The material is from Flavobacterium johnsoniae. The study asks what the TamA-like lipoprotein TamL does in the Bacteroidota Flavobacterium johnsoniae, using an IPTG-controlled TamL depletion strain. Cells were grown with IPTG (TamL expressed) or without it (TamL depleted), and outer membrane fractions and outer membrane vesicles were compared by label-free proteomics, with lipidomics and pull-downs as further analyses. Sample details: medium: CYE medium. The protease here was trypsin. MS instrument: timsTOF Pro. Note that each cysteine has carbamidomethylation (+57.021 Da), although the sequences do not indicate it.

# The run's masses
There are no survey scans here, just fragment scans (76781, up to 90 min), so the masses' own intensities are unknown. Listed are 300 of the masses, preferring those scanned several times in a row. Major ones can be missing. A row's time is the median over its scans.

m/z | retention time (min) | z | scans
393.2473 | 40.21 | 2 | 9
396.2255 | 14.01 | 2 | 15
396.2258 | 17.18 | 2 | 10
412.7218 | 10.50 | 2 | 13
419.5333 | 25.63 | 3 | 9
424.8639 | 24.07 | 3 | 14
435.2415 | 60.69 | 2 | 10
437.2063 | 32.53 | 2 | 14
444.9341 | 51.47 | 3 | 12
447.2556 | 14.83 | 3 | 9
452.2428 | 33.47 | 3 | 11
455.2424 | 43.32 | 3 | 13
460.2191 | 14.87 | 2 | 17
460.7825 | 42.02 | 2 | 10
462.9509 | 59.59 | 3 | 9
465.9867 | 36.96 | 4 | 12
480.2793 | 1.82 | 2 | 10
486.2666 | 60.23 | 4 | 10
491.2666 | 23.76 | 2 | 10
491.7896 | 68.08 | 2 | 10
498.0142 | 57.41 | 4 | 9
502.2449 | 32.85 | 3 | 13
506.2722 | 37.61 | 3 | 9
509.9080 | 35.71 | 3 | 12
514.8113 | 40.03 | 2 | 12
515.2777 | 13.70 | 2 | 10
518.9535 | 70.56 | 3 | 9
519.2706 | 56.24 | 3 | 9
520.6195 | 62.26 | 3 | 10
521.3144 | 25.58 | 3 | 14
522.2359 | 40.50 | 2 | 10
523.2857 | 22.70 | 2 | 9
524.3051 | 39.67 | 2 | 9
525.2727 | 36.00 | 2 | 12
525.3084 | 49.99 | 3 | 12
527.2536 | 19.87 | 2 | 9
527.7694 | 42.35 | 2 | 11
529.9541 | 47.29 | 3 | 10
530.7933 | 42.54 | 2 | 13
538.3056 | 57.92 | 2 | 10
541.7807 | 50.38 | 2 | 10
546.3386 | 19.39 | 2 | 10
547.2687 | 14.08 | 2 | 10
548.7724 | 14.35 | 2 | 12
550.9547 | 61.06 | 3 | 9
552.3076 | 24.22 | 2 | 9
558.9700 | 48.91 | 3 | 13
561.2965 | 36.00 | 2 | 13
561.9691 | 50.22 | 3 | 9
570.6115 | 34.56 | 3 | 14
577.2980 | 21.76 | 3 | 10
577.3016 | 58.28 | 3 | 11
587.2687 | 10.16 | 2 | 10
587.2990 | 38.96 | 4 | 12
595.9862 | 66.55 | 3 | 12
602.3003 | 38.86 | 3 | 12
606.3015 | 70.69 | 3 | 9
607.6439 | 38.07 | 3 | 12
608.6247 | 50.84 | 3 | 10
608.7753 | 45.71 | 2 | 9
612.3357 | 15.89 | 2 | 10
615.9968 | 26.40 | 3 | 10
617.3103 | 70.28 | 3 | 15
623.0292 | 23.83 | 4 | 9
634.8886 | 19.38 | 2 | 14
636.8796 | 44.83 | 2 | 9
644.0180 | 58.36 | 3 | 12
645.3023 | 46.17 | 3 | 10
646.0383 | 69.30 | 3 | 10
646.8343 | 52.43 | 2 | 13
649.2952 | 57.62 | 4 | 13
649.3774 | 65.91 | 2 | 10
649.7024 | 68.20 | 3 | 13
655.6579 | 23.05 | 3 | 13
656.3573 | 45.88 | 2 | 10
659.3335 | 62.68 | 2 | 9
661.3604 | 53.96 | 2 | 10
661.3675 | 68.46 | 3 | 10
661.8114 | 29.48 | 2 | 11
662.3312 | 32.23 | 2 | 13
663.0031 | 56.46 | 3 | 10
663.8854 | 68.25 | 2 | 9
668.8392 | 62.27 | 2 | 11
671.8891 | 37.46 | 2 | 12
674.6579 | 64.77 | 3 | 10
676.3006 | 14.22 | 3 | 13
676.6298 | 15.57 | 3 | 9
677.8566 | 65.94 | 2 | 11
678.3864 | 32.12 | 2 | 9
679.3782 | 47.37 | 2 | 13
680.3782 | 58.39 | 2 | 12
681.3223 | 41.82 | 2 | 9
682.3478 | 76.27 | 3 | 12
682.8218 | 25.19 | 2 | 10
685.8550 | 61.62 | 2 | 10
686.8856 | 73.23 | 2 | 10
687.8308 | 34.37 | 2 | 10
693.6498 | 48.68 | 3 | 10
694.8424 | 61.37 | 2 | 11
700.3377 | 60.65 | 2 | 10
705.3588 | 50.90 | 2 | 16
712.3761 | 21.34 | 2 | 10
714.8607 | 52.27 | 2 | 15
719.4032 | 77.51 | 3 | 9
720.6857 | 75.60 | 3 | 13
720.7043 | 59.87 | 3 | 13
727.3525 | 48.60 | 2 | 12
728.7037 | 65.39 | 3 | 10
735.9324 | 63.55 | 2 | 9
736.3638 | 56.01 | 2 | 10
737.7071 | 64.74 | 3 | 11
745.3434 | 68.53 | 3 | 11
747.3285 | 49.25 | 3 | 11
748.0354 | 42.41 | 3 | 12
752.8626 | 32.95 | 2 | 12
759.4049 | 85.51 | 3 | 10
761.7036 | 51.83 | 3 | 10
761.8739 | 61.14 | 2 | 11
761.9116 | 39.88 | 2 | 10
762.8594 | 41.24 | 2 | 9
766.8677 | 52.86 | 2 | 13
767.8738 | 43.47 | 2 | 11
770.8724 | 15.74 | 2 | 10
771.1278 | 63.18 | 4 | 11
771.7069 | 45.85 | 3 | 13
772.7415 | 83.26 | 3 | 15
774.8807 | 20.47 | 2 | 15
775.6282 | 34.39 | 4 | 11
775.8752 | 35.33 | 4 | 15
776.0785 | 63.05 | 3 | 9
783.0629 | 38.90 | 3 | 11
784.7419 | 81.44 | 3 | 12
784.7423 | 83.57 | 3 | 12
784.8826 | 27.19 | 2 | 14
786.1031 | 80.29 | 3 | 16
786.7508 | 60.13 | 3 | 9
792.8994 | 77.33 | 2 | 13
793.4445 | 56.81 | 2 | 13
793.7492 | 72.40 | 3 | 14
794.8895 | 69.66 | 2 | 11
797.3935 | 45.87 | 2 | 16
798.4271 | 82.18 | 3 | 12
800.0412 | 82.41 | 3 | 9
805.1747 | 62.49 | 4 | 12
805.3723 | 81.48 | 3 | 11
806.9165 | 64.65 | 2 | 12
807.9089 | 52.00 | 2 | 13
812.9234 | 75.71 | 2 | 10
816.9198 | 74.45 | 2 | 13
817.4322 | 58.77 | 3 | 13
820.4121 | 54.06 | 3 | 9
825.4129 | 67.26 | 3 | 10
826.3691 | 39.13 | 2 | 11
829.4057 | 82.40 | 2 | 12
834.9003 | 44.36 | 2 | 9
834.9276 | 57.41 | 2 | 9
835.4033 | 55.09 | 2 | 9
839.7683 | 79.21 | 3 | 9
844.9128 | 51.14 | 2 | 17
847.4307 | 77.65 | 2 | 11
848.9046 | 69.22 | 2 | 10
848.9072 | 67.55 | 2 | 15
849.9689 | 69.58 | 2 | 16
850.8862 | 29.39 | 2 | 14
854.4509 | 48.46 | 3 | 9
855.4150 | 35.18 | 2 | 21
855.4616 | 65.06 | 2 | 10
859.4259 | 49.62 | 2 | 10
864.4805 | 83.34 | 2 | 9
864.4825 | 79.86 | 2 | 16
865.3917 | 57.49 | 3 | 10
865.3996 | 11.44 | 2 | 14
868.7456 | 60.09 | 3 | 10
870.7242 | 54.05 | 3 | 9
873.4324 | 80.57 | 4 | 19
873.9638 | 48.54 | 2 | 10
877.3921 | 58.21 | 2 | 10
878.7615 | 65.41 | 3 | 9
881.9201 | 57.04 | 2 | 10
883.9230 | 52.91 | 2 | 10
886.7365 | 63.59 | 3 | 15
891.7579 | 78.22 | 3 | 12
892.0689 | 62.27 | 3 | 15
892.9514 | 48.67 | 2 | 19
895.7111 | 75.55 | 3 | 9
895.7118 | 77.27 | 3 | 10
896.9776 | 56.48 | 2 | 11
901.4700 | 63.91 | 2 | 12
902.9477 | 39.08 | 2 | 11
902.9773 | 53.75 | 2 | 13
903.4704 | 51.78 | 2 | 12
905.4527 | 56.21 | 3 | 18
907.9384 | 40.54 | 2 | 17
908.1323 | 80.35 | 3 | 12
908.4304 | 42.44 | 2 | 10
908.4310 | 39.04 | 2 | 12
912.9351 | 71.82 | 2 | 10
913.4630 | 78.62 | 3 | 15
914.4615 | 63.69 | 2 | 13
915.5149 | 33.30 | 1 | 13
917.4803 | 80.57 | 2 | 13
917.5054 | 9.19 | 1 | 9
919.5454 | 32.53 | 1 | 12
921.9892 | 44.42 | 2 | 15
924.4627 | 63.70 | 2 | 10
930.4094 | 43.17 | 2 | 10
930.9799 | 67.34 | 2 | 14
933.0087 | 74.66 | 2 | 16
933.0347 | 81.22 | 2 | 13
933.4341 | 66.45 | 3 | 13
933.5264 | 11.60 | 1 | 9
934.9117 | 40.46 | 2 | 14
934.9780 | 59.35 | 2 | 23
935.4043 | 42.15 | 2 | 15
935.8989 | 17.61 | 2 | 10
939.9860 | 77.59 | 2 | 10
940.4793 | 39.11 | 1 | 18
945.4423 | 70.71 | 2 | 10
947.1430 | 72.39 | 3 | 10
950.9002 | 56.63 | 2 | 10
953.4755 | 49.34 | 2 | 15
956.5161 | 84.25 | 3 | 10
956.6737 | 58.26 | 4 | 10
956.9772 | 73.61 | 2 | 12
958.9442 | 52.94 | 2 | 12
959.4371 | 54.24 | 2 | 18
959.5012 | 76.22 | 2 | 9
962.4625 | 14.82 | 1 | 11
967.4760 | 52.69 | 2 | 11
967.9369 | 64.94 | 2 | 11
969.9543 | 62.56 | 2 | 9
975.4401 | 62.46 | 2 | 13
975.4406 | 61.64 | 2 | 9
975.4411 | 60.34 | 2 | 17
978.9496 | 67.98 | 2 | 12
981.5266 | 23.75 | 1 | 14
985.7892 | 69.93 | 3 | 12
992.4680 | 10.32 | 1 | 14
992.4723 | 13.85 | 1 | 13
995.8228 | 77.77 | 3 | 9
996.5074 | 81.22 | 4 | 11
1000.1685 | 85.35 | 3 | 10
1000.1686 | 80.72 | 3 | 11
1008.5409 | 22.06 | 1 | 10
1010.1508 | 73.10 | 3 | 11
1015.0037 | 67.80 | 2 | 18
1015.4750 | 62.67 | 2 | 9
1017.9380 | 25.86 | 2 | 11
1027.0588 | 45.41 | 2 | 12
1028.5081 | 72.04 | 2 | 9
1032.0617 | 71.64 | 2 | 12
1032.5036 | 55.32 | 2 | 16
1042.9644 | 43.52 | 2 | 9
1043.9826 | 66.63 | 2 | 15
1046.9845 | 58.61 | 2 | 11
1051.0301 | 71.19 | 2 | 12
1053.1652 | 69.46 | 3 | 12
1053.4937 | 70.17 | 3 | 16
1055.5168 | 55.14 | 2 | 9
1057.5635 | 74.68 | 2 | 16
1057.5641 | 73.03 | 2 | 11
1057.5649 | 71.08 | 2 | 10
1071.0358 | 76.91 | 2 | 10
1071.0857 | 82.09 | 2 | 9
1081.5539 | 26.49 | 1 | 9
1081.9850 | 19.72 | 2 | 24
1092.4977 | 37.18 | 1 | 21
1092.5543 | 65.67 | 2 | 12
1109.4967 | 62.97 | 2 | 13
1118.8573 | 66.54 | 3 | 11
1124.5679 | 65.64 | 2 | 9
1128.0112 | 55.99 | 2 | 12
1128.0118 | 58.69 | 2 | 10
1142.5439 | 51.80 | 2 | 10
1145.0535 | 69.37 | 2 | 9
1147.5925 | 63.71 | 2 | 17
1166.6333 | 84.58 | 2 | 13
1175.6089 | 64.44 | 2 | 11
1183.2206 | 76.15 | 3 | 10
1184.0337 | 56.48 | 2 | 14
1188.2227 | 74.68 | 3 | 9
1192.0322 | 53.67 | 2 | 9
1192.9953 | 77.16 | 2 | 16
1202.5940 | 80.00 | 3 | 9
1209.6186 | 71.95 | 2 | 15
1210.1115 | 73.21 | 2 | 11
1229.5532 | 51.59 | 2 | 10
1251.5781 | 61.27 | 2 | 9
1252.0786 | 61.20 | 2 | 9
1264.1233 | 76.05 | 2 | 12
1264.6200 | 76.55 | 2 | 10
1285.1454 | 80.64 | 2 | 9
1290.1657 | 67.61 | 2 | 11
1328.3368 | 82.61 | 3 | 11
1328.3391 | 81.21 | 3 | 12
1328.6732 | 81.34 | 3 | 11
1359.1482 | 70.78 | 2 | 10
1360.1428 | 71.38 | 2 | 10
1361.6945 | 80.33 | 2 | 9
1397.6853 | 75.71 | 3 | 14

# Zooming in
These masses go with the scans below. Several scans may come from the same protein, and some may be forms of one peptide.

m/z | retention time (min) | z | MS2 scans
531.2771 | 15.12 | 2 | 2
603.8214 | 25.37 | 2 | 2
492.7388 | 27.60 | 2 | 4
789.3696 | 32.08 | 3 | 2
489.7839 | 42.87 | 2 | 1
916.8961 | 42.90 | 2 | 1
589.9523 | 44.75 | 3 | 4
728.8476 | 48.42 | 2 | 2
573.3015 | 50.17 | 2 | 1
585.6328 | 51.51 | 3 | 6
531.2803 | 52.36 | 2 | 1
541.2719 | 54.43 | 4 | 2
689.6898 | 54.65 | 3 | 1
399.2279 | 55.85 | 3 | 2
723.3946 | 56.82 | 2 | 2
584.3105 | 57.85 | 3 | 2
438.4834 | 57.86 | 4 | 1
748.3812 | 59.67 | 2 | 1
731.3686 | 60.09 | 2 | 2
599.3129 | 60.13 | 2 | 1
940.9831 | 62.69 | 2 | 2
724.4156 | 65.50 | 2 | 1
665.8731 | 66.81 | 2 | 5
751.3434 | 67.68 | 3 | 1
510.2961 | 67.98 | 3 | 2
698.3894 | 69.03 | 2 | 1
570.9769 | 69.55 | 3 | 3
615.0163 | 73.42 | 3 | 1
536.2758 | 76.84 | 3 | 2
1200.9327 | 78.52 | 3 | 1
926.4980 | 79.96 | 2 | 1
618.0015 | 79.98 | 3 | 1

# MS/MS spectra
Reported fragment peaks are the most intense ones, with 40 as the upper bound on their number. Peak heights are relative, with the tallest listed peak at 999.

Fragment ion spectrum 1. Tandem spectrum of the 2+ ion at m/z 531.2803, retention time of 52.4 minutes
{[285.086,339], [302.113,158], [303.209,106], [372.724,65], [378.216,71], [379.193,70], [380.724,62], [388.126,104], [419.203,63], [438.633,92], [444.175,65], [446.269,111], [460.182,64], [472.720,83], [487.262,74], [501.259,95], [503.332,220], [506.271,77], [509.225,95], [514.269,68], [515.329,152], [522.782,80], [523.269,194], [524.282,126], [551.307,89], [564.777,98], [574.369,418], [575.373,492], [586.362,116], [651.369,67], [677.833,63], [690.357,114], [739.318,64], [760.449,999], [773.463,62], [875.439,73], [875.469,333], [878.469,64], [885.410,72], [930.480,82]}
Peptide matches:
  WDWASLRK, 0.99
From: Ribonucleoside-diphosphate reductase (SAMN05444388_11141, A0A1M5T9S9)
Annotated peaks: 760.449 (y6) | 574.369 (y5) | 875.469 (y7) | 503.332 (y4) | 302.113 (b2) | 303.209 (y2) | 460.182 (int. DWAS) | 380.724 (y6(2+))

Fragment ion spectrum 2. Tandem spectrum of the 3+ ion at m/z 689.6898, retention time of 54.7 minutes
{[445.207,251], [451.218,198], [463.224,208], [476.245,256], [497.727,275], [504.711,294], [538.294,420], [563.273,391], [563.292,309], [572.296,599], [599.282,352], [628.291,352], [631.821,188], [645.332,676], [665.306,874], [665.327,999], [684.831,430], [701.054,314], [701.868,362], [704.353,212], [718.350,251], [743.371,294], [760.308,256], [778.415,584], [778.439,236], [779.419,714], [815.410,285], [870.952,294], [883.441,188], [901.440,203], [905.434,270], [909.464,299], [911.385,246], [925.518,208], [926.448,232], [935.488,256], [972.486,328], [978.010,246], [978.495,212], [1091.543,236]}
Peptide matches:
  LSQDKNQSQIFIETPYR, 0.45
  LSQDKNQSQLFIETPYR, 0.45
Leucine and isoleucine cannot be told apart here.
From: 16S rRNA (Cytidine1402-2'-O)-methyltransferase (SAMN05444388_102645, A0A1M5JQZ3)
Annotated peaks, assuming the first: 665.327 (y5) | 645.332 (b11(2+)) | 572.296 (b5) | 778.415 (y6) | 563.273 (b10-NH3(2+)) | 701.868 (b12(2+)) | 901.440 (b8) | 451.218 (b8(2+)) | 883.441 (b8-H2O)

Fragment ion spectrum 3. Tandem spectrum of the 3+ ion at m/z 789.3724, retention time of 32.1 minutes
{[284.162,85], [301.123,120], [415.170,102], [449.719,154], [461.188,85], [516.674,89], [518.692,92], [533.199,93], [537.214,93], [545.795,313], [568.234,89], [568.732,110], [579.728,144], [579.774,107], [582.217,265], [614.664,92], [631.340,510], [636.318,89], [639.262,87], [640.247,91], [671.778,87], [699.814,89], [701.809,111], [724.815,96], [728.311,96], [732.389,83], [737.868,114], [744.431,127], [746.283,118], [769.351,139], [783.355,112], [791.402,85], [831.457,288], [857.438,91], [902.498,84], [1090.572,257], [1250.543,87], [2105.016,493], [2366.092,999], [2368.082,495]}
Peptide matches:
  TCNNYNHCVLTSASISPDGKK, 0.90
From: Hypothetical lipoprotein (Fjoh_4930, A5FA36)
Annotated peaks: 2366.092 (p) | 631.340 (y6) | 2105.016 (y19) | 545.795 (y11(2+)) | 831.457 (y8) | 582.217 (b9(2+)) | 1090.572 (y11) | 744.431 (y7) | 783.355 (p-H2O(3+)) | 857.438 (y16(2+)) | 791.402 (y15-H2O(2+)) | 902.498 (y9)

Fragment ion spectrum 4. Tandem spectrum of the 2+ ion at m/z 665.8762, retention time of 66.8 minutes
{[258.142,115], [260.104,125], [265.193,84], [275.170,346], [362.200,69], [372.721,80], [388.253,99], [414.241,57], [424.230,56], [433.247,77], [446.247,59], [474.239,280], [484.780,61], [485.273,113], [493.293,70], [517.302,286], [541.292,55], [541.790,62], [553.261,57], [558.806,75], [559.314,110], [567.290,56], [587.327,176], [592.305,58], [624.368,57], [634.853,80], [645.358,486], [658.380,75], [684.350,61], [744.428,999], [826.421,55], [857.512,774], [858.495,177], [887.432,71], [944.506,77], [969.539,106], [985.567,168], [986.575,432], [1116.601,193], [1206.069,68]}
Peptide matches:
  LTMQIVQELQK, 0.99
From: GTP cyclohydrolase 1 (folE, A5FHM7)
Annotated peaks: 744.428 (y6) | 857.512 (y7) | 645.358 (y5) | 275.170 (y2) | 517.302 (y4) | 474.239 (b4) | 1116.601 (y9) | 587.327 (b5) | 985.567 (y8) | 260.104 (int. MQ) | 258.142 (y2-NH3) | 388.253 (y3) | 372.721 (y6(2+)) | 558.806 (y9(2+)) | 493.293 (y8(2+)) | 484.780 (y8-NH3(2+)) | 446.247 (a4)

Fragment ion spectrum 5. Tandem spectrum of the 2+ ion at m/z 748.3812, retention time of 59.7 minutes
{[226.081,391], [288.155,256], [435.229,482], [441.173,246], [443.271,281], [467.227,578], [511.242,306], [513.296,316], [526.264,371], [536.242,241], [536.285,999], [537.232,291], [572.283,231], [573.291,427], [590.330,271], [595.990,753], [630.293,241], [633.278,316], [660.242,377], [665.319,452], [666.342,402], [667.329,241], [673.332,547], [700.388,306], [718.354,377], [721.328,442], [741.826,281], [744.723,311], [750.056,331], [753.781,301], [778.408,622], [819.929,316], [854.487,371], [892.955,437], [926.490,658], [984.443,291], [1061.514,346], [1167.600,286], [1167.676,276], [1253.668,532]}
Peptide matches:
  NQSQLFIETPYR, 0.45
  NQSQIFIETPYR, 0.45
Leucine and isoleucine cannot be told apart here.
From: 16S rRNA (Cytidine1402-2'-O)-methyltransferase (SAMN05444388_102645, A0A1M5JQZ3)
Annotated peaks, assuming the first: 536.285 (y4) | 778.408 (y6) | 1253.668 (y10) | 435.229 (y3) | 665.319 (y5) | 226.081 (b2-NH3) | 718.354 (b6) | 1061.514 (b9) | 441.173 (b4-NH3)

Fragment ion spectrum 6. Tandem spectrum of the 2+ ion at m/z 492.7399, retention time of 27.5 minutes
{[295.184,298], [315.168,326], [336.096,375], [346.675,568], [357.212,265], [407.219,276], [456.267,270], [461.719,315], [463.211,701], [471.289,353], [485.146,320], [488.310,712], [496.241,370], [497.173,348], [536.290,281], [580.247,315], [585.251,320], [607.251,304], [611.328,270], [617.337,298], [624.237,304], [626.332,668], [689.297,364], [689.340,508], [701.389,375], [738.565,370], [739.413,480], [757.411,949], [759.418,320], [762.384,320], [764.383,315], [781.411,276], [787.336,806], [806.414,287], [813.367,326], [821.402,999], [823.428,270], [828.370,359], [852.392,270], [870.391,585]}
Peptide matches:
  YGEM[Oxidation]LVEK, 0.90
From: GTP cyclohydrolase 1 (folE, A5FHM7)
Annotated peaks: 821.402 (y7) | 757.411 (y7-CH4SO) | 488.310 (y4) | 471.289 (y4-NH3) | 497.173 (b4) | 764.383 (y6) | 617.337 (y5-H2O) | 357.212 (y3-H2O)

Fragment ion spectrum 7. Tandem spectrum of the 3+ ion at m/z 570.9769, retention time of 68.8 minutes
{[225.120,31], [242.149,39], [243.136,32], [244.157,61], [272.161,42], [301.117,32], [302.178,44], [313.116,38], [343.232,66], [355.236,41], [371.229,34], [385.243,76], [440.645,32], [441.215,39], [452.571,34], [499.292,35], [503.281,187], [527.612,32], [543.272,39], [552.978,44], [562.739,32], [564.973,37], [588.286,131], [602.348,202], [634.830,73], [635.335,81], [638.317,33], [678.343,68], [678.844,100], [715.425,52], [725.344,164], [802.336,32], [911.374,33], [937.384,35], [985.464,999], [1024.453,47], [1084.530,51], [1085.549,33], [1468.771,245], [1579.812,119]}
Peptide matches: no peptide assigned
Seems to contain ions of: IQISALVPYHFHER (3+), giving 242.149 (b2) | 355.236 (b3) | 588.286 (y4) | 725.344 (y5) | 985.464 (y7) | 1084.530 (y8) | 1468.771 (y12)

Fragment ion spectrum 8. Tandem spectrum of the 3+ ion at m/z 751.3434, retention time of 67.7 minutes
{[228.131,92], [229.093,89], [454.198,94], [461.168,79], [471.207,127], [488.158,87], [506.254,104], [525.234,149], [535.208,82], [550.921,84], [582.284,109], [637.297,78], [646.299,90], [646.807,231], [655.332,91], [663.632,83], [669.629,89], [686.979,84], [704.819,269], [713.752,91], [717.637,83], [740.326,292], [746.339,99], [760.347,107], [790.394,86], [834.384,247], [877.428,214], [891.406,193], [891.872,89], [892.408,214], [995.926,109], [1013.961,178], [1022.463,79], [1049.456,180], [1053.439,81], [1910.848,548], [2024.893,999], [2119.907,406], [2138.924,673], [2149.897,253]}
Peptide matches:
  INNEDFLDEIGDSHFSSNAK, 0.99
From: GTP cyclohydrolase 1 (folE, A5FHM7)
Annotated peaks: 2024.893 (y18) | 2138.924 (y19) | 1910.848 (y17) | 877.428 (y8) | 891.406 (y16(2+)) | 1049.456 (y10) | 525.234 (y10(2+)) | 760.347 (y14(2+)) | 506.254 (y5) | 454.198 (b4-NH3) | 228.131 (b2) | 646.299 (y12(2+)) | 229.093 (int. NN) | 790.394 (y7) | 1053.439 (b19(2+)) | 637.297 (y12-H2O(2+))

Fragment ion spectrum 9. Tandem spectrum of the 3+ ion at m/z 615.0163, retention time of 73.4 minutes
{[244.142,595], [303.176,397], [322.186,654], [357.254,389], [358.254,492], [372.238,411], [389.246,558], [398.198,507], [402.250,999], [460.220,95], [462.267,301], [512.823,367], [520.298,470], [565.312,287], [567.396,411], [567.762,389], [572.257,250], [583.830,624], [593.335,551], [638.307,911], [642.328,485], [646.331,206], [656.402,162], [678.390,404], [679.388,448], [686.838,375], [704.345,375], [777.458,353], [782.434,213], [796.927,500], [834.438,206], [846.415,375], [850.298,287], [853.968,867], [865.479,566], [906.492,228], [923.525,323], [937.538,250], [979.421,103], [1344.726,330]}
Peptide matches:
  IPQKEDLLEVLYVQR, 0.99
From: histidine kinase (Fjoh_3461, A5FE88)
Annotated peaks: 402.250 (y3) | 865.479 (y14(2+)) | 678.390 (y5) | 303.176 (y2) | 777.458 (y6) | 565.312 (y4) | 937.538 (b8) | 906.492 (y7)

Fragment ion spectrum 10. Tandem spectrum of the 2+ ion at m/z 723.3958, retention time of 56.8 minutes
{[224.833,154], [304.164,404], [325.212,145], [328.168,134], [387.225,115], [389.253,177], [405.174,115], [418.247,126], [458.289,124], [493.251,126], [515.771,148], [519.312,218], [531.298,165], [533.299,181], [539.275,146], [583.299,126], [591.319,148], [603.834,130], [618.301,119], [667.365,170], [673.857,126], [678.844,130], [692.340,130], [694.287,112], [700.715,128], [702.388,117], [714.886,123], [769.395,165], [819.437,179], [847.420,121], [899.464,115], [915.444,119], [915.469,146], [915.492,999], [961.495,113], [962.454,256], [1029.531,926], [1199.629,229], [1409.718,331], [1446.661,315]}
Peptide matches:
  VFGINPNANISATK, 0.90
From: Beta-ketoacyl-ACP synthase II (Fjoh_4313, A5FBV0)
Annotated peaks: 915.492 (y9) | 1029.531 (y10) | 304.164 (b3) | 1199.629 (y12) | 519.312 (y5) | 531.298 (b5) | 591.319 (y12-H2O(2+)) | 673.857 (y13(2+)) | 714.886 (p-NH3(2+))

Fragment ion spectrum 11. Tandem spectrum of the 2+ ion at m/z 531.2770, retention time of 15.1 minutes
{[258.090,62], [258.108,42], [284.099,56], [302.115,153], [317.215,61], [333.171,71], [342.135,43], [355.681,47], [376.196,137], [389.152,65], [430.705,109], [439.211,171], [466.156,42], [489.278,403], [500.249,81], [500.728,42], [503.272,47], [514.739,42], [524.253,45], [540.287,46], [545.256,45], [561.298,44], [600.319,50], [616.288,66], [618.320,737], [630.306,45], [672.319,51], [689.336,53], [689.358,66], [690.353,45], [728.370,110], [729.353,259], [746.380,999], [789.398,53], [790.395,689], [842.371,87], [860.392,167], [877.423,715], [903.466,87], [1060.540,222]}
Peptide matches:
  GTITQEDVAK, 0.99
From: 3-hydroxybutyryl-CoA dehydrogenase (SAMN05444388_104130, A0A1M5MD39)
Annotated peaks: 790.395 (y7) | 903.466 (y8) | 317.215 (y3) | 689.336 (y6) | 672.319 (y6-NH3) | 630.306 (b6) | 561.298 (y5)

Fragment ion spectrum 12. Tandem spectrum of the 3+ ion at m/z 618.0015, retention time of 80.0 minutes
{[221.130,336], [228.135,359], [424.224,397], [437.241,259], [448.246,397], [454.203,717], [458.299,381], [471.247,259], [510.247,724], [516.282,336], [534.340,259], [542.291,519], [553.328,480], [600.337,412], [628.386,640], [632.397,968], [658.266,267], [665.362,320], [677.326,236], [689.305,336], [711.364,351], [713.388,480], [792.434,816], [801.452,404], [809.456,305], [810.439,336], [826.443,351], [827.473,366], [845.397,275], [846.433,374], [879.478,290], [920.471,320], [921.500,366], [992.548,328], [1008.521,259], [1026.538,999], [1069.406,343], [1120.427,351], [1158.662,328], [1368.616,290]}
Peptide matches:
  NLITGDVLFSCLGTTLK, 0.90
From: NAD(P)-binding domain-containing protein (Fjoh_3938, A5FCX2)
Annotated peaks: 1026.538 (y9) | 632.397 (y6) | 792.434 (y7) | 713.388 (b7) | 228.135 (b2) | 809.456 (b8-NH3) | 879.478 (y8) | 1008.521 (y9-H2O)

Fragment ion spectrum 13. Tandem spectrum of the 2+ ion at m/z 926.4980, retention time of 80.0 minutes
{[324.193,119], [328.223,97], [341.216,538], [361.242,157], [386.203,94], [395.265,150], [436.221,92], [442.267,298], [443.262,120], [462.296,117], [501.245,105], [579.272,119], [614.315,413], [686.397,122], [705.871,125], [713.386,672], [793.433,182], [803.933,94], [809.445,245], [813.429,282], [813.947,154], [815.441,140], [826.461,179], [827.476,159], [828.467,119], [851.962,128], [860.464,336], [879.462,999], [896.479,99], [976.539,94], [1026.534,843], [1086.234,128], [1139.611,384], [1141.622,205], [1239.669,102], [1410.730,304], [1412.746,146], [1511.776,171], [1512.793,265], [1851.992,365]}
The same neutral mass as scan 12, at another charge and at about the same time. Shared peaks include that scan's b7, y8 and y9.
Peptide matches:
  NLITGDVLFSCLGTTLK, 0.99
From: NAD(P)-binding domain-containing protein (Fjoh_3938, A5FCX2)
Annotated peaks: 879.462 (y8) | 1026.534 (y9) | 713.386 (b7) | 341.216 (b3) | 614.315 (b6) | 1139.611 (y10) | 1851.992 (p) | 860.464 (y16-H2O(2+)) | 1410.730 (y13) | 442.267 (b4) | 1512.793 (y14+i) | 809.445 (b8-NH3) | 826.461 (b8) | 1511.776 (y14) | 361.242 (y3) | 705.871 (y13(2+)) | 324.193 (b3-NH3) | 462.296 (y4) | 328.223 (int. LIT) | 803.933 (y15-H2O(2+))

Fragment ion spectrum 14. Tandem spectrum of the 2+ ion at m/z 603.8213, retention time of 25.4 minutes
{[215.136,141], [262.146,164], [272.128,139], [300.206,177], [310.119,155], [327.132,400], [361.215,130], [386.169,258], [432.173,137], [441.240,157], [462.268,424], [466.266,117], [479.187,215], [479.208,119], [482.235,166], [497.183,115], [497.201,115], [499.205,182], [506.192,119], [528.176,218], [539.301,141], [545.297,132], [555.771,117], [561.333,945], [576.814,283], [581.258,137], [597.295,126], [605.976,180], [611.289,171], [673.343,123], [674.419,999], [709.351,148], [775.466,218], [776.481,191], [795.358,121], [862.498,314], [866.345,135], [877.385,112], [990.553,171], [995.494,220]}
Peptide matches:
  ESQSTIVTVSR, 0.99
From: Acetolactate synthase small subunit (SAMN05444388_110125, A0A1M5ST35)
Annotated peaks: 674.419 (y6) | 561.333 (y5) | 462.268 (y4) | 327.132 (b3-H2O) | 862.498 (y8) | 775.466 (y7) | 990.553 (y9) | 539.301 (y10(2+)) | 432.173 (b4) | 361.215 (y3)

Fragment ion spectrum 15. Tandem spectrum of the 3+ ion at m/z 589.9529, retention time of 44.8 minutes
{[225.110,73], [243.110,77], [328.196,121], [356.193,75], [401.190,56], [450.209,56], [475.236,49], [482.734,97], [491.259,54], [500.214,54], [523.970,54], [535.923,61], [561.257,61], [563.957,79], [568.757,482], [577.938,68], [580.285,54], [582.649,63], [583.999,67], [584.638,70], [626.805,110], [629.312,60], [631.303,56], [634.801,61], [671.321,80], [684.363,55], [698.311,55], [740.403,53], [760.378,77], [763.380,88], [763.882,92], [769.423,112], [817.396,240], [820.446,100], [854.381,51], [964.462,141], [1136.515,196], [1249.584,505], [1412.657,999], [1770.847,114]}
Peptide matches:
  AGNIYIGDFGNNDNKR, 0.90
From: Hypothetical lipoprotein (Fjoh_4930, A5FA36)
Annotated peaks: 1412.657 (y12) | 1249.584 (y11) | 568.757 (y10(2+)) | 817.396 (y7) | 1136.515 (y10) | 964.462 (y8) | 328.196 (a4) | 482.734 (y8(2+)) | 763.882 (y13(2+)+i) | 763.380 (y13(2+)) | 243.110 (b3) | 760.378 (y6) | 356.193 (b4) | 629.312 (y5-NH3) | 698.311 (y12-NH3(2+))

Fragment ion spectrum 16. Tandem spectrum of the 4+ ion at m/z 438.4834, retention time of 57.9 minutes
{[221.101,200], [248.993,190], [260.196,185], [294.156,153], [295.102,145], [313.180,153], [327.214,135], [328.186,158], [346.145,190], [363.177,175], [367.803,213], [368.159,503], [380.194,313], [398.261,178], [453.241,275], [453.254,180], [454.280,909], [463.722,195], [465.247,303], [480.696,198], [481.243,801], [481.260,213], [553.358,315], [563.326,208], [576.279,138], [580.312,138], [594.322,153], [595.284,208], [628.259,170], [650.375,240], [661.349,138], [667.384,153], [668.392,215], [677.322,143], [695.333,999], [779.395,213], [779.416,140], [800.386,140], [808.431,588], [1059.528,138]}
Peptide matches:
  LTEHIVDFENVGHLK, 0.90
From: NAD(P)-binding domain-containing protein (Fjoh_3938, A5FCX2)
Annotated peaks: 454.280 (y4) | 481.243 (b4) | 808.431 (b7) | 368.159 (int. TEH) | 380.194 (int. EHI) | 465.247 (int. HIVD) | 650.375 (y6-NH3) | 779.395 (y7-NH3) | 260.196 (y2) | 328.186 (int. IVD) | 294.156 (int. VGH) | 594.322 (b5) | 667.384 (y6)

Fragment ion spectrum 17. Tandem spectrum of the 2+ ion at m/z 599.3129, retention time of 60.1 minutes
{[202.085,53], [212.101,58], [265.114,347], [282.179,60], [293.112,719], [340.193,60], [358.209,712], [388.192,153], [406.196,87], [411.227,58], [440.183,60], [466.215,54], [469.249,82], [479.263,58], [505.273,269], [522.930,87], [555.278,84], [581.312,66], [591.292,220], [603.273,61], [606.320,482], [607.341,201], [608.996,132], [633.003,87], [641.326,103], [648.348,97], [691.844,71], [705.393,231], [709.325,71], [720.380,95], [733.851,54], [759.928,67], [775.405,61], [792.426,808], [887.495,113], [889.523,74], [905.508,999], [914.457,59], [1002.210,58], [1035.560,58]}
Peptide matches:
  YELSVTFPNK, 0.99
From: histidine kinase (Fjoh_3461, A5FE88)
Annotated peaks: 905.508 (y8) | 792.426 (y7) | 293.112 (b2) | 358.209 (y3) | 606.320 (y5) | 265.114 (a2) | 505.273 (y4) | 705.393 (y6) | 388.192 (b3-H2O) | 887.495 (y8-H2O) | 406.196 (b3) | 775.405 (y7-NH3) | 212.101 (int. PN)

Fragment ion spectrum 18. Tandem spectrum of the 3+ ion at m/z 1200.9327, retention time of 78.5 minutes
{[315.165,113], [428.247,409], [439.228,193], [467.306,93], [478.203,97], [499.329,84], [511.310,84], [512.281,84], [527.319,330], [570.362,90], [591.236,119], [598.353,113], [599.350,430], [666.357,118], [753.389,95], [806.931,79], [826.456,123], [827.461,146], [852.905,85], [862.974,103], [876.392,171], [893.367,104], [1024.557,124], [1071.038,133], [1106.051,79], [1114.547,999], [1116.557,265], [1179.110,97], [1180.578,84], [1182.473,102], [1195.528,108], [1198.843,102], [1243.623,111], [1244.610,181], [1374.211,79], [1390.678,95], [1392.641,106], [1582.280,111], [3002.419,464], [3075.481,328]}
Peptide matches:
  NSLLVAPMPTASTSQILGNNEAFEPYTSNIYTR picked at isotope +1, 0.85
From: Ribonucleoside-diphosphate reductase (SAMN05444388_11141, A0A1M5T9S9)
Annotated peaks: 1114.547 (y9) | 3002.419 (y27) | 428.247 (b4) | 527.319 (b5) | 439.228 (y3) | 827.461 (b8+i) | 1024.557 (b10) | 826.456 (b8) | 666.357 (y5) | 315.165 (b3) | 598.353 (b6) | 753.389 (y6) | 1390.678 (y11) | 570.362 (a6) | 852.905 (y14(2+))

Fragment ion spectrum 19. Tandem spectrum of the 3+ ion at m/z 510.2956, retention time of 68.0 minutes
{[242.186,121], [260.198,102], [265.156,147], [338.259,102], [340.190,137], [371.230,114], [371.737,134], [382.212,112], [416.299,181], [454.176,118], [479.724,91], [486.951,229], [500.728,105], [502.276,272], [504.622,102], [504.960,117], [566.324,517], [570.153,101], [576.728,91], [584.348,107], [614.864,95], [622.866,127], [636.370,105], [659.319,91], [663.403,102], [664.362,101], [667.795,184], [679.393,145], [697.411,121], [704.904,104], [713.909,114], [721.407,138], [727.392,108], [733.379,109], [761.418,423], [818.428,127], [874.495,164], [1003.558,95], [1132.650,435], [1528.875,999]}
Peptide matches:
  ANVIKEIEESLKR, 0.99
From: Aldo/keto reductase (Fjoh_4616, A5FAZ9)
Annotated peaks: 1528.875 (p) | 566.324 (y9(2+)) | 761.418 (y6) | 502.276 (y8(2+)) | 416.299 (y3) | 874.495 (y7) | 622.866 (y10(2+)) | 504.960 (p-NH3(3+)+i) | 371.230 (int. IKE) | 504.622 (p-NH3(3+))

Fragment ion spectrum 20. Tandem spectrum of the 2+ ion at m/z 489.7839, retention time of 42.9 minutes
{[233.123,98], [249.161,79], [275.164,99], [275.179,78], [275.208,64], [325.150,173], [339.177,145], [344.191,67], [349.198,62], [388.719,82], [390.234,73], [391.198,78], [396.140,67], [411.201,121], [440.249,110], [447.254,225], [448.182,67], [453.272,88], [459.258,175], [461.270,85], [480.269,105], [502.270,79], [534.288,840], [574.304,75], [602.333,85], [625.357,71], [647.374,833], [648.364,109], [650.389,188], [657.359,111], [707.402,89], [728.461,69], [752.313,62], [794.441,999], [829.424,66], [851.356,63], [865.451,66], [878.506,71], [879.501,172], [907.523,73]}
Peptide matches:
  ALFISATQK, 0.99
From: GTPase HflX (hflX, A5FKR3)
Annotated peaks: 794.441 (y7) | 534.288 (y5) | 647.374 (y6) | 447.254 (y4) | 388.719 (y7-H2O(2+)) | 907.523 (y8)

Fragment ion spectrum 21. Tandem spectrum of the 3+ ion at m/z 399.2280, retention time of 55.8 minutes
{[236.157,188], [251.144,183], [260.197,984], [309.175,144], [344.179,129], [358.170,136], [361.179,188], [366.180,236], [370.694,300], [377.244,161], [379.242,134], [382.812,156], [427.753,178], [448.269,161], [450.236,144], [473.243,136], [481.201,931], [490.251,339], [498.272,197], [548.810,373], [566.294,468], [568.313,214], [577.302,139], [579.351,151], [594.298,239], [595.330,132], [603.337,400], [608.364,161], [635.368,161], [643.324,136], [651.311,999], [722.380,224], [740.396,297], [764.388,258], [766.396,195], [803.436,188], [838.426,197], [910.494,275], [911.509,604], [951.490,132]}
Peptide matches:
  VSVGIHLDDLK, 0.99
From: Ribonucleoside-diphosphate reductase (SAMN05444388_11141, A0A1M5T9S9)
Annotated peaks: 260.197 (y2) | 481.201 (int. HLDD) | 603.337 (y5) | 548.810 (y10(2+)) | 490.251 (y4) | 740.396 (y6) | 910.494 (y8) | 366.180 (int. HLD) | 722.380 (y6-H2O) | 803.436 (b8-H2O)

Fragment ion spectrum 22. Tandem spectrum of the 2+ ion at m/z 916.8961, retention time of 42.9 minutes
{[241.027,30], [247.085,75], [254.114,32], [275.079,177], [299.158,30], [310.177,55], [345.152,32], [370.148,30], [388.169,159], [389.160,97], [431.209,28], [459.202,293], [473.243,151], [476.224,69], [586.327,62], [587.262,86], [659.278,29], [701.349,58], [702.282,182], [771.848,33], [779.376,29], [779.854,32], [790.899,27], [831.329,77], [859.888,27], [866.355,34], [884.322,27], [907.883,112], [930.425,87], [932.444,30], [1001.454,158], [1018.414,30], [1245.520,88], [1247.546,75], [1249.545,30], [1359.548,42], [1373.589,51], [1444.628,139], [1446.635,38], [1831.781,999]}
Peptide matches:
  NCLAQDEANDDLYYK picked at isotope +1, 0.90
From: Quinol:cytochrome c oxidoreductase quinone-binding subunit 2 (SAMN05444388_101276, A0A1M6RC66)
Annotated peaks: 1831.781 (p) | 459.202 (b4) | 702.282 (b6) | 275.079 (b2) | 388.169 (b3) | 1001.454 (y8) | 473.243 (y3) | 1444.628 (y12) | 907.883 (p-NH3(2+)) | 1245.520 (y10) | 930.425 (y7) | 587.262 (b5) | 831.329 (b7) | 247.085 (a2) | 586.327 (y4) | 701.349 (y5) | 310.177 (y2) | 1373.589 (y11) | 1359.548 (b12) | 370.148 (b3-H2O) | 431.209 (a4)

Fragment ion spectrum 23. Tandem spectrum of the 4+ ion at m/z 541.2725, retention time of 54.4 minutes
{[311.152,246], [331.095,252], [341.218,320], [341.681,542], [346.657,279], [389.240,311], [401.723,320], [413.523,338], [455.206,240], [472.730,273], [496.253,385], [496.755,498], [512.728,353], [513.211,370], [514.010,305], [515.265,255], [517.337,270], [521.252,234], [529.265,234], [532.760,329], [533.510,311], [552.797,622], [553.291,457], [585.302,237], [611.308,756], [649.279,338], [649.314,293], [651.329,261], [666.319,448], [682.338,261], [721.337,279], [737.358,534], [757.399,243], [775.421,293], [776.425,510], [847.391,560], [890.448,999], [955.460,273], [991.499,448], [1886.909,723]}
Peptide matches:
  NPLREDAFDITDEEKIEK, 0.90
From: GTP cyclohydrolase 1 (folE, A5FHM7)
Annotated peaks: 890.448 (y7) | 1886.909 (b16) | 552.797 (y9(2+)) | 991.499 (y8) | 496.253 (y8(2+)) | 389.240 (y3) | 775.421 (y6) | 517.337 (y4)

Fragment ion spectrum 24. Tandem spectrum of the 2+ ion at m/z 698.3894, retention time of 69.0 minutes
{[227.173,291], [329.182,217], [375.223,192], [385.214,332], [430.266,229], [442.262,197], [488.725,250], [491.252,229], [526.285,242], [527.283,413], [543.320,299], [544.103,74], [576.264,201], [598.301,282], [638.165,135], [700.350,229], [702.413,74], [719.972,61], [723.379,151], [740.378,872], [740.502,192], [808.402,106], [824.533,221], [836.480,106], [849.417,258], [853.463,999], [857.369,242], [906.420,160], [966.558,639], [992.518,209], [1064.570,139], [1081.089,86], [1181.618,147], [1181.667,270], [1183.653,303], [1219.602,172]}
Peptide matches:
  TITNIITYTDLK, 0.45
  TITNIITYTDIK, 0.45
Leucine and isoleucine cannot be told apart here.
From: 3-hydroxybutyryl-CoA dehydrogenase (SAMN05444388_104130, A0A1M5MD39)
Annotated peaks, assuming the first: 853.463 (y7) | 740.378 (y6) | 966.558 (y8) | 543.320 (b5) | 526.285 (b5-NH3) | 329.182 (int. ITN) | 442.262 (int. ITNI) | 375.223 (y3) | 1181.618 (y10)

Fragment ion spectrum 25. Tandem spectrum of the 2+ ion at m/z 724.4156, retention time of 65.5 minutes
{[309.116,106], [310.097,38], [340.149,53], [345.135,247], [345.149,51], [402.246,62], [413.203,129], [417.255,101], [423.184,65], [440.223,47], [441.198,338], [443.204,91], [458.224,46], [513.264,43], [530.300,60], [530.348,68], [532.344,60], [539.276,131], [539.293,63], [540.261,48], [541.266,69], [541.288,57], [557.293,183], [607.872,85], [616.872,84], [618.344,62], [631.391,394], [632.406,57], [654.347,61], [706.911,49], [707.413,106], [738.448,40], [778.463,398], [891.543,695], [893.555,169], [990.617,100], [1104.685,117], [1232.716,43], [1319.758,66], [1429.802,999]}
Peptide matches:
  QSELVLFTLNKR, 0.99
From: 16S rRNA (Cytidine1402-2'-O)-methyltransferase (SAMN05444388_102645, A0A1M5JQZ3)
Annotated peaks: 891.543 (y7) | 778.463 (y6) | 631.391 (y5) | 441.198 (b4-NH3) | 345.135 (b3) | 557.293 (b5) | 539.276 (b5-H2O) | 417.255 (y3) | 990.617 (y8) | 607.872 (y10-H2O(2+)) | 616.872 (y10(2+)) | 530.348 (y4) | 1319.758 (y11) | 540.261 (b5-NH3) | 440.223 (b4-H2O) | 458.224 (b4) | 1232.716 (y10)

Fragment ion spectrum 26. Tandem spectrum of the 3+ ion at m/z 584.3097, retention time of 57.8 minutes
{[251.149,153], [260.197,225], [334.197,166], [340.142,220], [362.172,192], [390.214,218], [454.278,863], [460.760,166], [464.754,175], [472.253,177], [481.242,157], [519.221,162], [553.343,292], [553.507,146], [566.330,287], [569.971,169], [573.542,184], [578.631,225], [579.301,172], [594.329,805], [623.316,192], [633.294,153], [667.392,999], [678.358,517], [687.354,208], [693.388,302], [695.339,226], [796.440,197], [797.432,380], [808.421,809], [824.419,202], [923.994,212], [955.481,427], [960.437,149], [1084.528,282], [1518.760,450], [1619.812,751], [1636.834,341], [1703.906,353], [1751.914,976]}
The same neutral mass as scan 16, in a different charge state and at about the same time. Recurring here: that scan's b4, b5, b7, y2, y4 and y6.
Peptide matches:
  LTEHIVDFENVGHLK, 0.99
From: NAD(P)-binding domain-containing protein (Fjoh_3938, A5FCX2)
Annotated peaks: 667.392 (y6) | 454.278 (y4) | 808.421 (b7) | 594.329 (b5) | 1619.812 (y14-H2O) | 1518.760 (y13-H2O) | 955.481 (b8) | 693.388 (b6) | 553.343 (y5) | 566.330 (a5) | 1084.528 (b9) | 260.197 (y2) | 578.631 (p-NH3(3+)) | 390.214 (y7-NH3(2+)) | 796.440 (y7) | 362.172 (int. VDF) | 472.253 (y8(2+)) | 579.301 (y10(2+)) | 334.197 (y6(2+)) | 481.242 (b4) | 251.149 (int. HI)

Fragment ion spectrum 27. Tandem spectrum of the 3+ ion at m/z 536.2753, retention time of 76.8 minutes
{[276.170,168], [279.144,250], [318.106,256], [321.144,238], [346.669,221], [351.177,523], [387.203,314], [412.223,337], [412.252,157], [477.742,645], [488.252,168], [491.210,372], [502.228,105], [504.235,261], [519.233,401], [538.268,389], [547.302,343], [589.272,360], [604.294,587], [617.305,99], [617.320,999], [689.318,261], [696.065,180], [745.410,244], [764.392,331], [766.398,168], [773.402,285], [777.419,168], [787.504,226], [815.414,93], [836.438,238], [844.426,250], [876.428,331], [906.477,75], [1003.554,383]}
Peptide matches:
  IDFDIPAAFAAEAQK, 0.90
From: NAD(P)-binding domain-containing protein (Fjoh_3938, A5FCX2)
Annotated peaks: 617.320 (y6) | 604.294 (b5) | 491.210 (b4) | 764.392 (y7) | 387.203 (int. PAAF)

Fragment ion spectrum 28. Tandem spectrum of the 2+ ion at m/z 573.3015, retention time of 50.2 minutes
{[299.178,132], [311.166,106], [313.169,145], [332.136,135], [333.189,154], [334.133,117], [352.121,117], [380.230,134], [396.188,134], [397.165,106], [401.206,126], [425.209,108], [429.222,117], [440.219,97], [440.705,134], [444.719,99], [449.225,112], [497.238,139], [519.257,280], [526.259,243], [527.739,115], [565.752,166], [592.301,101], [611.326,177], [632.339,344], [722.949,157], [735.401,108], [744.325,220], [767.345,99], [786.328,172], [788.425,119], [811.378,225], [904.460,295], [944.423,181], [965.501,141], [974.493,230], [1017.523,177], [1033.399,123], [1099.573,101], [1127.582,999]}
Peptide matches:
  QLGNTIADWK, 0.99
From: Peptidase S45, penicillin amidase (Fjoh_0502, A5FMN7)
Annotated peaks: 632.339 (y5) | 904.460 (y8) | 519.257 (y4) | 1017.523 (y9) | 333.189 (y2) | 497.238 (b5-NH3) | 396.188 (b4-NH3) | 401.206 (int. TIAD)

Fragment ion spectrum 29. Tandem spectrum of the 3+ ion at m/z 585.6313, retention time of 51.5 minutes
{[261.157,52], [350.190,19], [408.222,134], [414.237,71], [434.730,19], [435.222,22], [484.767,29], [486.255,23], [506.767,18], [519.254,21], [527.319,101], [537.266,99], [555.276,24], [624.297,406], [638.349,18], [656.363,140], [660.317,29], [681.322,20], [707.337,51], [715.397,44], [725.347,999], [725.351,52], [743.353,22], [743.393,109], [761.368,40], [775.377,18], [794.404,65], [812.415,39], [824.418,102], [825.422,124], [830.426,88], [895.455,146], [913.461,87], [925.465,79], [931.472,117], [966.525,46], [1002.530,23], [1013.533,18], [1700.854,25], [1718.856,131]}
Peptide matches:
  GIKDIESSTVTSEFGGK, 0.99
From: GTP cyclohydrolase 1 (folE, A5FHM7)
Annotated peaks: 725.347 (y7) | 624.297 (y6) | 656.363 (b6) | 408.222 (y4) | 931.472 (b9) | 743.393 (b7) | 824.418 (y8) | 527.319 (b5) | 537.266 (y5) | 830.426 (b8) | 913.461 (b9-H2O) | 925.465 (y9) | 414.237 (b4) | 261.157 (y3) | 707.337 (y7-H2O) | 715.397 (a7) | 812.415 (b8-H2O) | 486.255 (int. KDIE) | 519.254 (y5-H2O) | 506.767 (b10-H2O(2+)) | 638.349 (b6-H2O)

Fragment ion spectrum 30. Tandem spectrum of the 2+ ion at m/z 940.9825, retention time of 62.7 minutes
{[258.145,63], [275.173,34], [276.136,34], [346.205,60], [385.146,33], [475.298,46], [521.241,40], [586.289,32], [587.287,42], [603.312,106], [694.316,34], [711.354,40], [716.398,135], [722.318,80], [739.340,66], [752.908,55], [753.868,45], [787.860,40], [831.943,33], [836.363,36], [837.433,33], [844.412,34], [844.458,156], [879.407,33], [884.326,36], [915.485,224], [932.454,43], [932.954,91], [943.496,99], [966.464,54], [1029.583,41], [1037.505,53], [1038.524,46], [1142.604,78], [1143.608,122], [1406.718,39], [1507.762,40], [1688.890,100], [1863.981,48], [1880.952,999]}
Peptide matches:
  AFGVSNYNIAQIQEAQK, 0.99
From: Aldo/keto reductase (Fjoh_4616, A5FAZ9)
Annotated peaks: 1880.952 (p) | 915.485 (y8) | 844.458 (y7) | 716.398 (y6) | 603.312 (y5) | 932.954 (p-NH3(2+)+i) | 722.318 (b7-NH3) | 1142.604 (y10) | 739.340 (b7) | 258.145 (y2-NH3) | 346.205 (y3) | 966.464 (b9) | 1037.505 (b10) | 753.868 (y13(2+)) | 932.454 (p-NH3(2+)) | 1406.718 (b13) | 836.363 (b8-NH3) | 275.173 (y2) | 276.136 (b3) | 586.289 (y5-NH3)

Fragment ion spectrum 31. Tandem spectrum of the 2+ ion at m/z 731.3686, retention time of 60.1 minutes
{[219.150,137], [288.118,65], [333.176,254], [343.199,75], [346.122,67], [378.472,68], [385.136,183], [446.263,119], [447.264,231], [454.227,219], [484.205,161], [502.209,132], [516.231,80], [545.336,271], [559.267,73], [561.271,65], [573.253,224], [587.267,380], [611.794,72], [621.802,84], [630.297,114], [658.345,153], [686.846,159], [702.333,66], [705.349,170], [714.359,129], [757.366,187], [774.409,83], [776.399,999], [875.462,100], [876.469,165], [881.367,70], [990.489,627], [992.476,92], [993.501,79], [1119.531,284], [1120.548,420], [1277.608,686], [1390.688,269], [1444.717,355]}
Peptide matches:
  ALGTEDVACVIDAK, 0.99
From: GTP cyclohydrolase 1 (folE, A5FHM7)
Annotated peaks: 776.399 (y7) | 1277.608 (y12) | 990.489 (y9) | 587.267 (b6) | 1119.531 (y10) | 545.336 (y5) | 1390.688 (y13) | 333.176 (y3) | 454.227 (b5-H2O) | 757.366 (b8) | 705.349 (y6) | 686.846 (y13-H2O(2+)) | 446.263 (y4) | 630.297 (y12-H2O(2+)) | 875.462 (y8) | 343.199 (b4) | 346.122 (int. TED) | 288.118 (int. GTE)

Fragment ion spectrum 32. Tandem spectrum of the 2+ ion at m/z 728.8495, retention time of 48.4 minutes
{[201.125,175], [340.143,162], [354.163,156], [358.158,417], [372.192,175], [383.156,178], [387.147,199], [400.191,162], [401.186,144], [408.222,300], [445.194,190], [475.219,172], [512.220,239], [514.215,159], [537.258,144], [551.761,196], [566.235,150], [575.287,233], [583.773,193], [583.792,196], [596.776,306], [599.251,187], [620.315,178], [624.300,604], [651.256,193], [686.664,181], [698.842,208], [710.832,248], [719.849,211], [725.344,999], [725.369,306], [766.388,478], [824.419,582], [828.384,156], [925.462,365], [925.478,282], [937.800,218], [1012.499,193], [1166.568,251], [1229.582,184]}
Compared with scan 29, the neutral mass is about 298.19 Da lighter. Shared peaks include that scan's y4, y5, y6, y7, y8 and y9.
Peptide matches:
  DIESSTVTSEFGGK, 0.99
From: GTP cyclohydrolase 1 (folE, A5FHM7)
Annotated peaks: 725.344 (y7) | 624.300 (y6) | 824.419 (y8) | 358.158 (b3) | 925.462 (y9) | 408.222 (y4) | 719.849 (p-H2O(2+)) | 1012.499 (y10) | 445.194 (b4) | 201.125 (a2) | 514.215 (b5-H2O) | 537.258 (y5)

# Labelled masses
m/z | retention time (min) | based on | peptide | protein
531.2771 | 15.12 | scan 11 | GTITQEDVAK | 3-hydroxybutyryl-CoA dehydrogenase (A0A1M5MD39)
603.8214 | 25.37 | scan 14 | ESQSTIVTVSR | Acetolactate synthase small subunit (A0A1M5ST35)
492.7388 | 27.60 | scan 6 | YGEM[Oxidation]LVEK | folE
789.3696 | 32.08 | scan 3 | TCNNYNHCVLTSASISPDGKK | Hypothetical lipoprotein (A5FA36)
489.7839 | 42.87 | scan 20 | ALFISATQK | hflX
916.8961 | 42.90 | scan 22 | NCLAQDEANDDLYYK picked at isotope +1 | Quinol:cytochrome c oxidoreductase quinone-binding subunit 2 (A0A1M6RC66)
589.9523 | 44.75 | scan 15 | AGNIYIGDFGNNDNKR | Hypothetical lipoprotein (A5FA36)
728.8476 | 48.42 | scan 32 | DIESSTVTSEFGGK | folE
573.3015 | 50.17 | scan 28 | QLGNTIADWK | Peptidase S45, penicillin amidase (A5FMN7)
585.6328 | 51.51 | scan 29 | GIKDIESSTVTSEFGGK | folE
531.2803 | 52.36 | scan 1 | WDWASLRK | Ribonucleoside-diphosphate reductase (A0A1M5T9S9)
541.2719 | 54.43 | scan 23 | NPLREDAFDITDEEKIEK | folE
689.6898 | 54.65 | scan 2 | LSQDKNQSQIFIETPYR (I or L uncertain) | 16S rRNA (Cytidine1402-2'-O)-methyltransferase (A0A1M5JQZ3)
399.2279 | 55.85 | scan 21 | VSVGIHLDDLK | Ribonucleoside-diphosphate reductase (A0A1M5T9S9)
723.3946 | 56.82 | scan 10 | VFGINPNANISATK | Beta-ketoacyl-ACP synthase II (A5FBV0)
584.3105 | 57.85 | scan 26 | LTEHIVDFENVGHLK | NAD(P)-binding domain-containing protein (A5FCX2)
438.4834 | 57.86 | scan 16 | LTEHIVDFENVGHLK | NAD(P)-binding domain-containing protein (A5FCX2)
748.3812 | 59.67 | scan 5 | NQSQLFIETPYR (I or L uncertain) | 16S rRNA (Cytidine1402-2'-O)-methyltransferase (A0A1M5JQZ3)
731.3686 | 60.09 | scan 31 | ALGTEDVACVIDAK | folE
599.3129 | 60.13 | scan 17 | YELSVTFPNK | histidine kinase (A5FE88)
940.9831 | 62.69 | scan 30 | AFGVSNYNIAQIQEAQK | Aldo/keto reductase (A5FAZ9)
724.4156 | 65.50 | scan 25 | QSELVLFTLNKR | 16S rRNA (Cytidine1402-2'-O)-methyltransferase (A0A1M5JQZ3)
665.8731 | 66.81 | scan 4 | LTMQIVQELQK | folE
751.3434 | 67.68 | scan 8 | INNEDFLDEIGDSHFSSNAK | folE
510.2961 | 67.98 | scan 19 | ANVIKEIEESLKR | Aldo/keto reductase (A5FAZ9)
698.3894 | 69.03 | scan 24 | TITNIITYTDLK (I or L uncertain) | 3-hydroxybutyryl-CoA dehydrogenase (A0A1M5MD39)
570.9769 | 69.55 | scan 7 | unlabelled | -
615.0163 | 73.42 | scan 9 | IPQKEDLLEVLYVQR | histidine kinase (A5FE88)
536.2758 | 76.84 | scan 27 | IDFDIPAAFAAEAQK | NAD(P)-binding domain-containing protein (A5FCX2)
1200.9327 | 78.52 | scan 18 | NSLLVAPMPTASTSQILGNNEAFEPYTSNIYTR picked at isotope +1 | Ribonucleoside-diphosphate reductase (A0A1M5T9S9)
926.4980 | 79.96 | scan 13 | NLITGDVLFSCLGTTLK | NAD(P)-binding domain-containing protein (A5FCX2)
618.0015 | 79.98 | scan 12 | NLITGDVLFSCLGTTLK | NAD(P)-binding domain-containing protein (A5FCX2)

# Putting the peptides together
- Scans 1, 18 and 21: 3 peptides of Ribonucleoside-diphosphate reductase (SAMN05444388_11141, A0A1M5T9S9). These scans cover residues 173-183, 580-587 and 596-628 of its 797 residues.
- Scans 2, 5 and 25: 3 peptides of 16S rRNA (Cytidine1402-2'-O)-methyltransferase (SAMN05444388_102645, A0A1M5JQZ3). These scans cover residues 58-69 and 163-179 of its 237 residues.
- Scans 3 and 15: 2 peptides of Hypothetical lipoprotein (Fjoh_4930, A5FA36). These scans cover residues 92-107 and 199-219 of its 286 residues.
- Scans 4, 6, 8, 23, 29, 31 and 32: 7 peptides of GTP cyclohydrolase 1 (folE, A5FHM7). These scans cover residues 2-39, 96-103, 155-179 and 187-203 of its 223 residues.
- Scans 9 and 17: 2 peptides of histidine kinase (Fjoh_3461, A5FE88). These scans cover residues 76-90 and 251-260 of its 528 residues.
- Scans 11 and 24: 2 peptides of 3-hydroxybutyryl-CoA dehydrogenase (SAMN05444388_104130, A0A1M5MD39). These scans cover residues 55-76 of its 295 residues.
- Scans 12, 13, 16, 26 and 27: 3 peptides of NAD(P)-binding domain-containing protein (Fjoh_3938, A5FCX2). These scans cover residues 44-75 and 86-100 of its 212 residues.
- Scans 19 and 30: 2 peptides of Aldo/keto reductase (Fjoh_4616, A5FAZ9). These scans cover residues 118-130 and 168-184 of its 328 residues.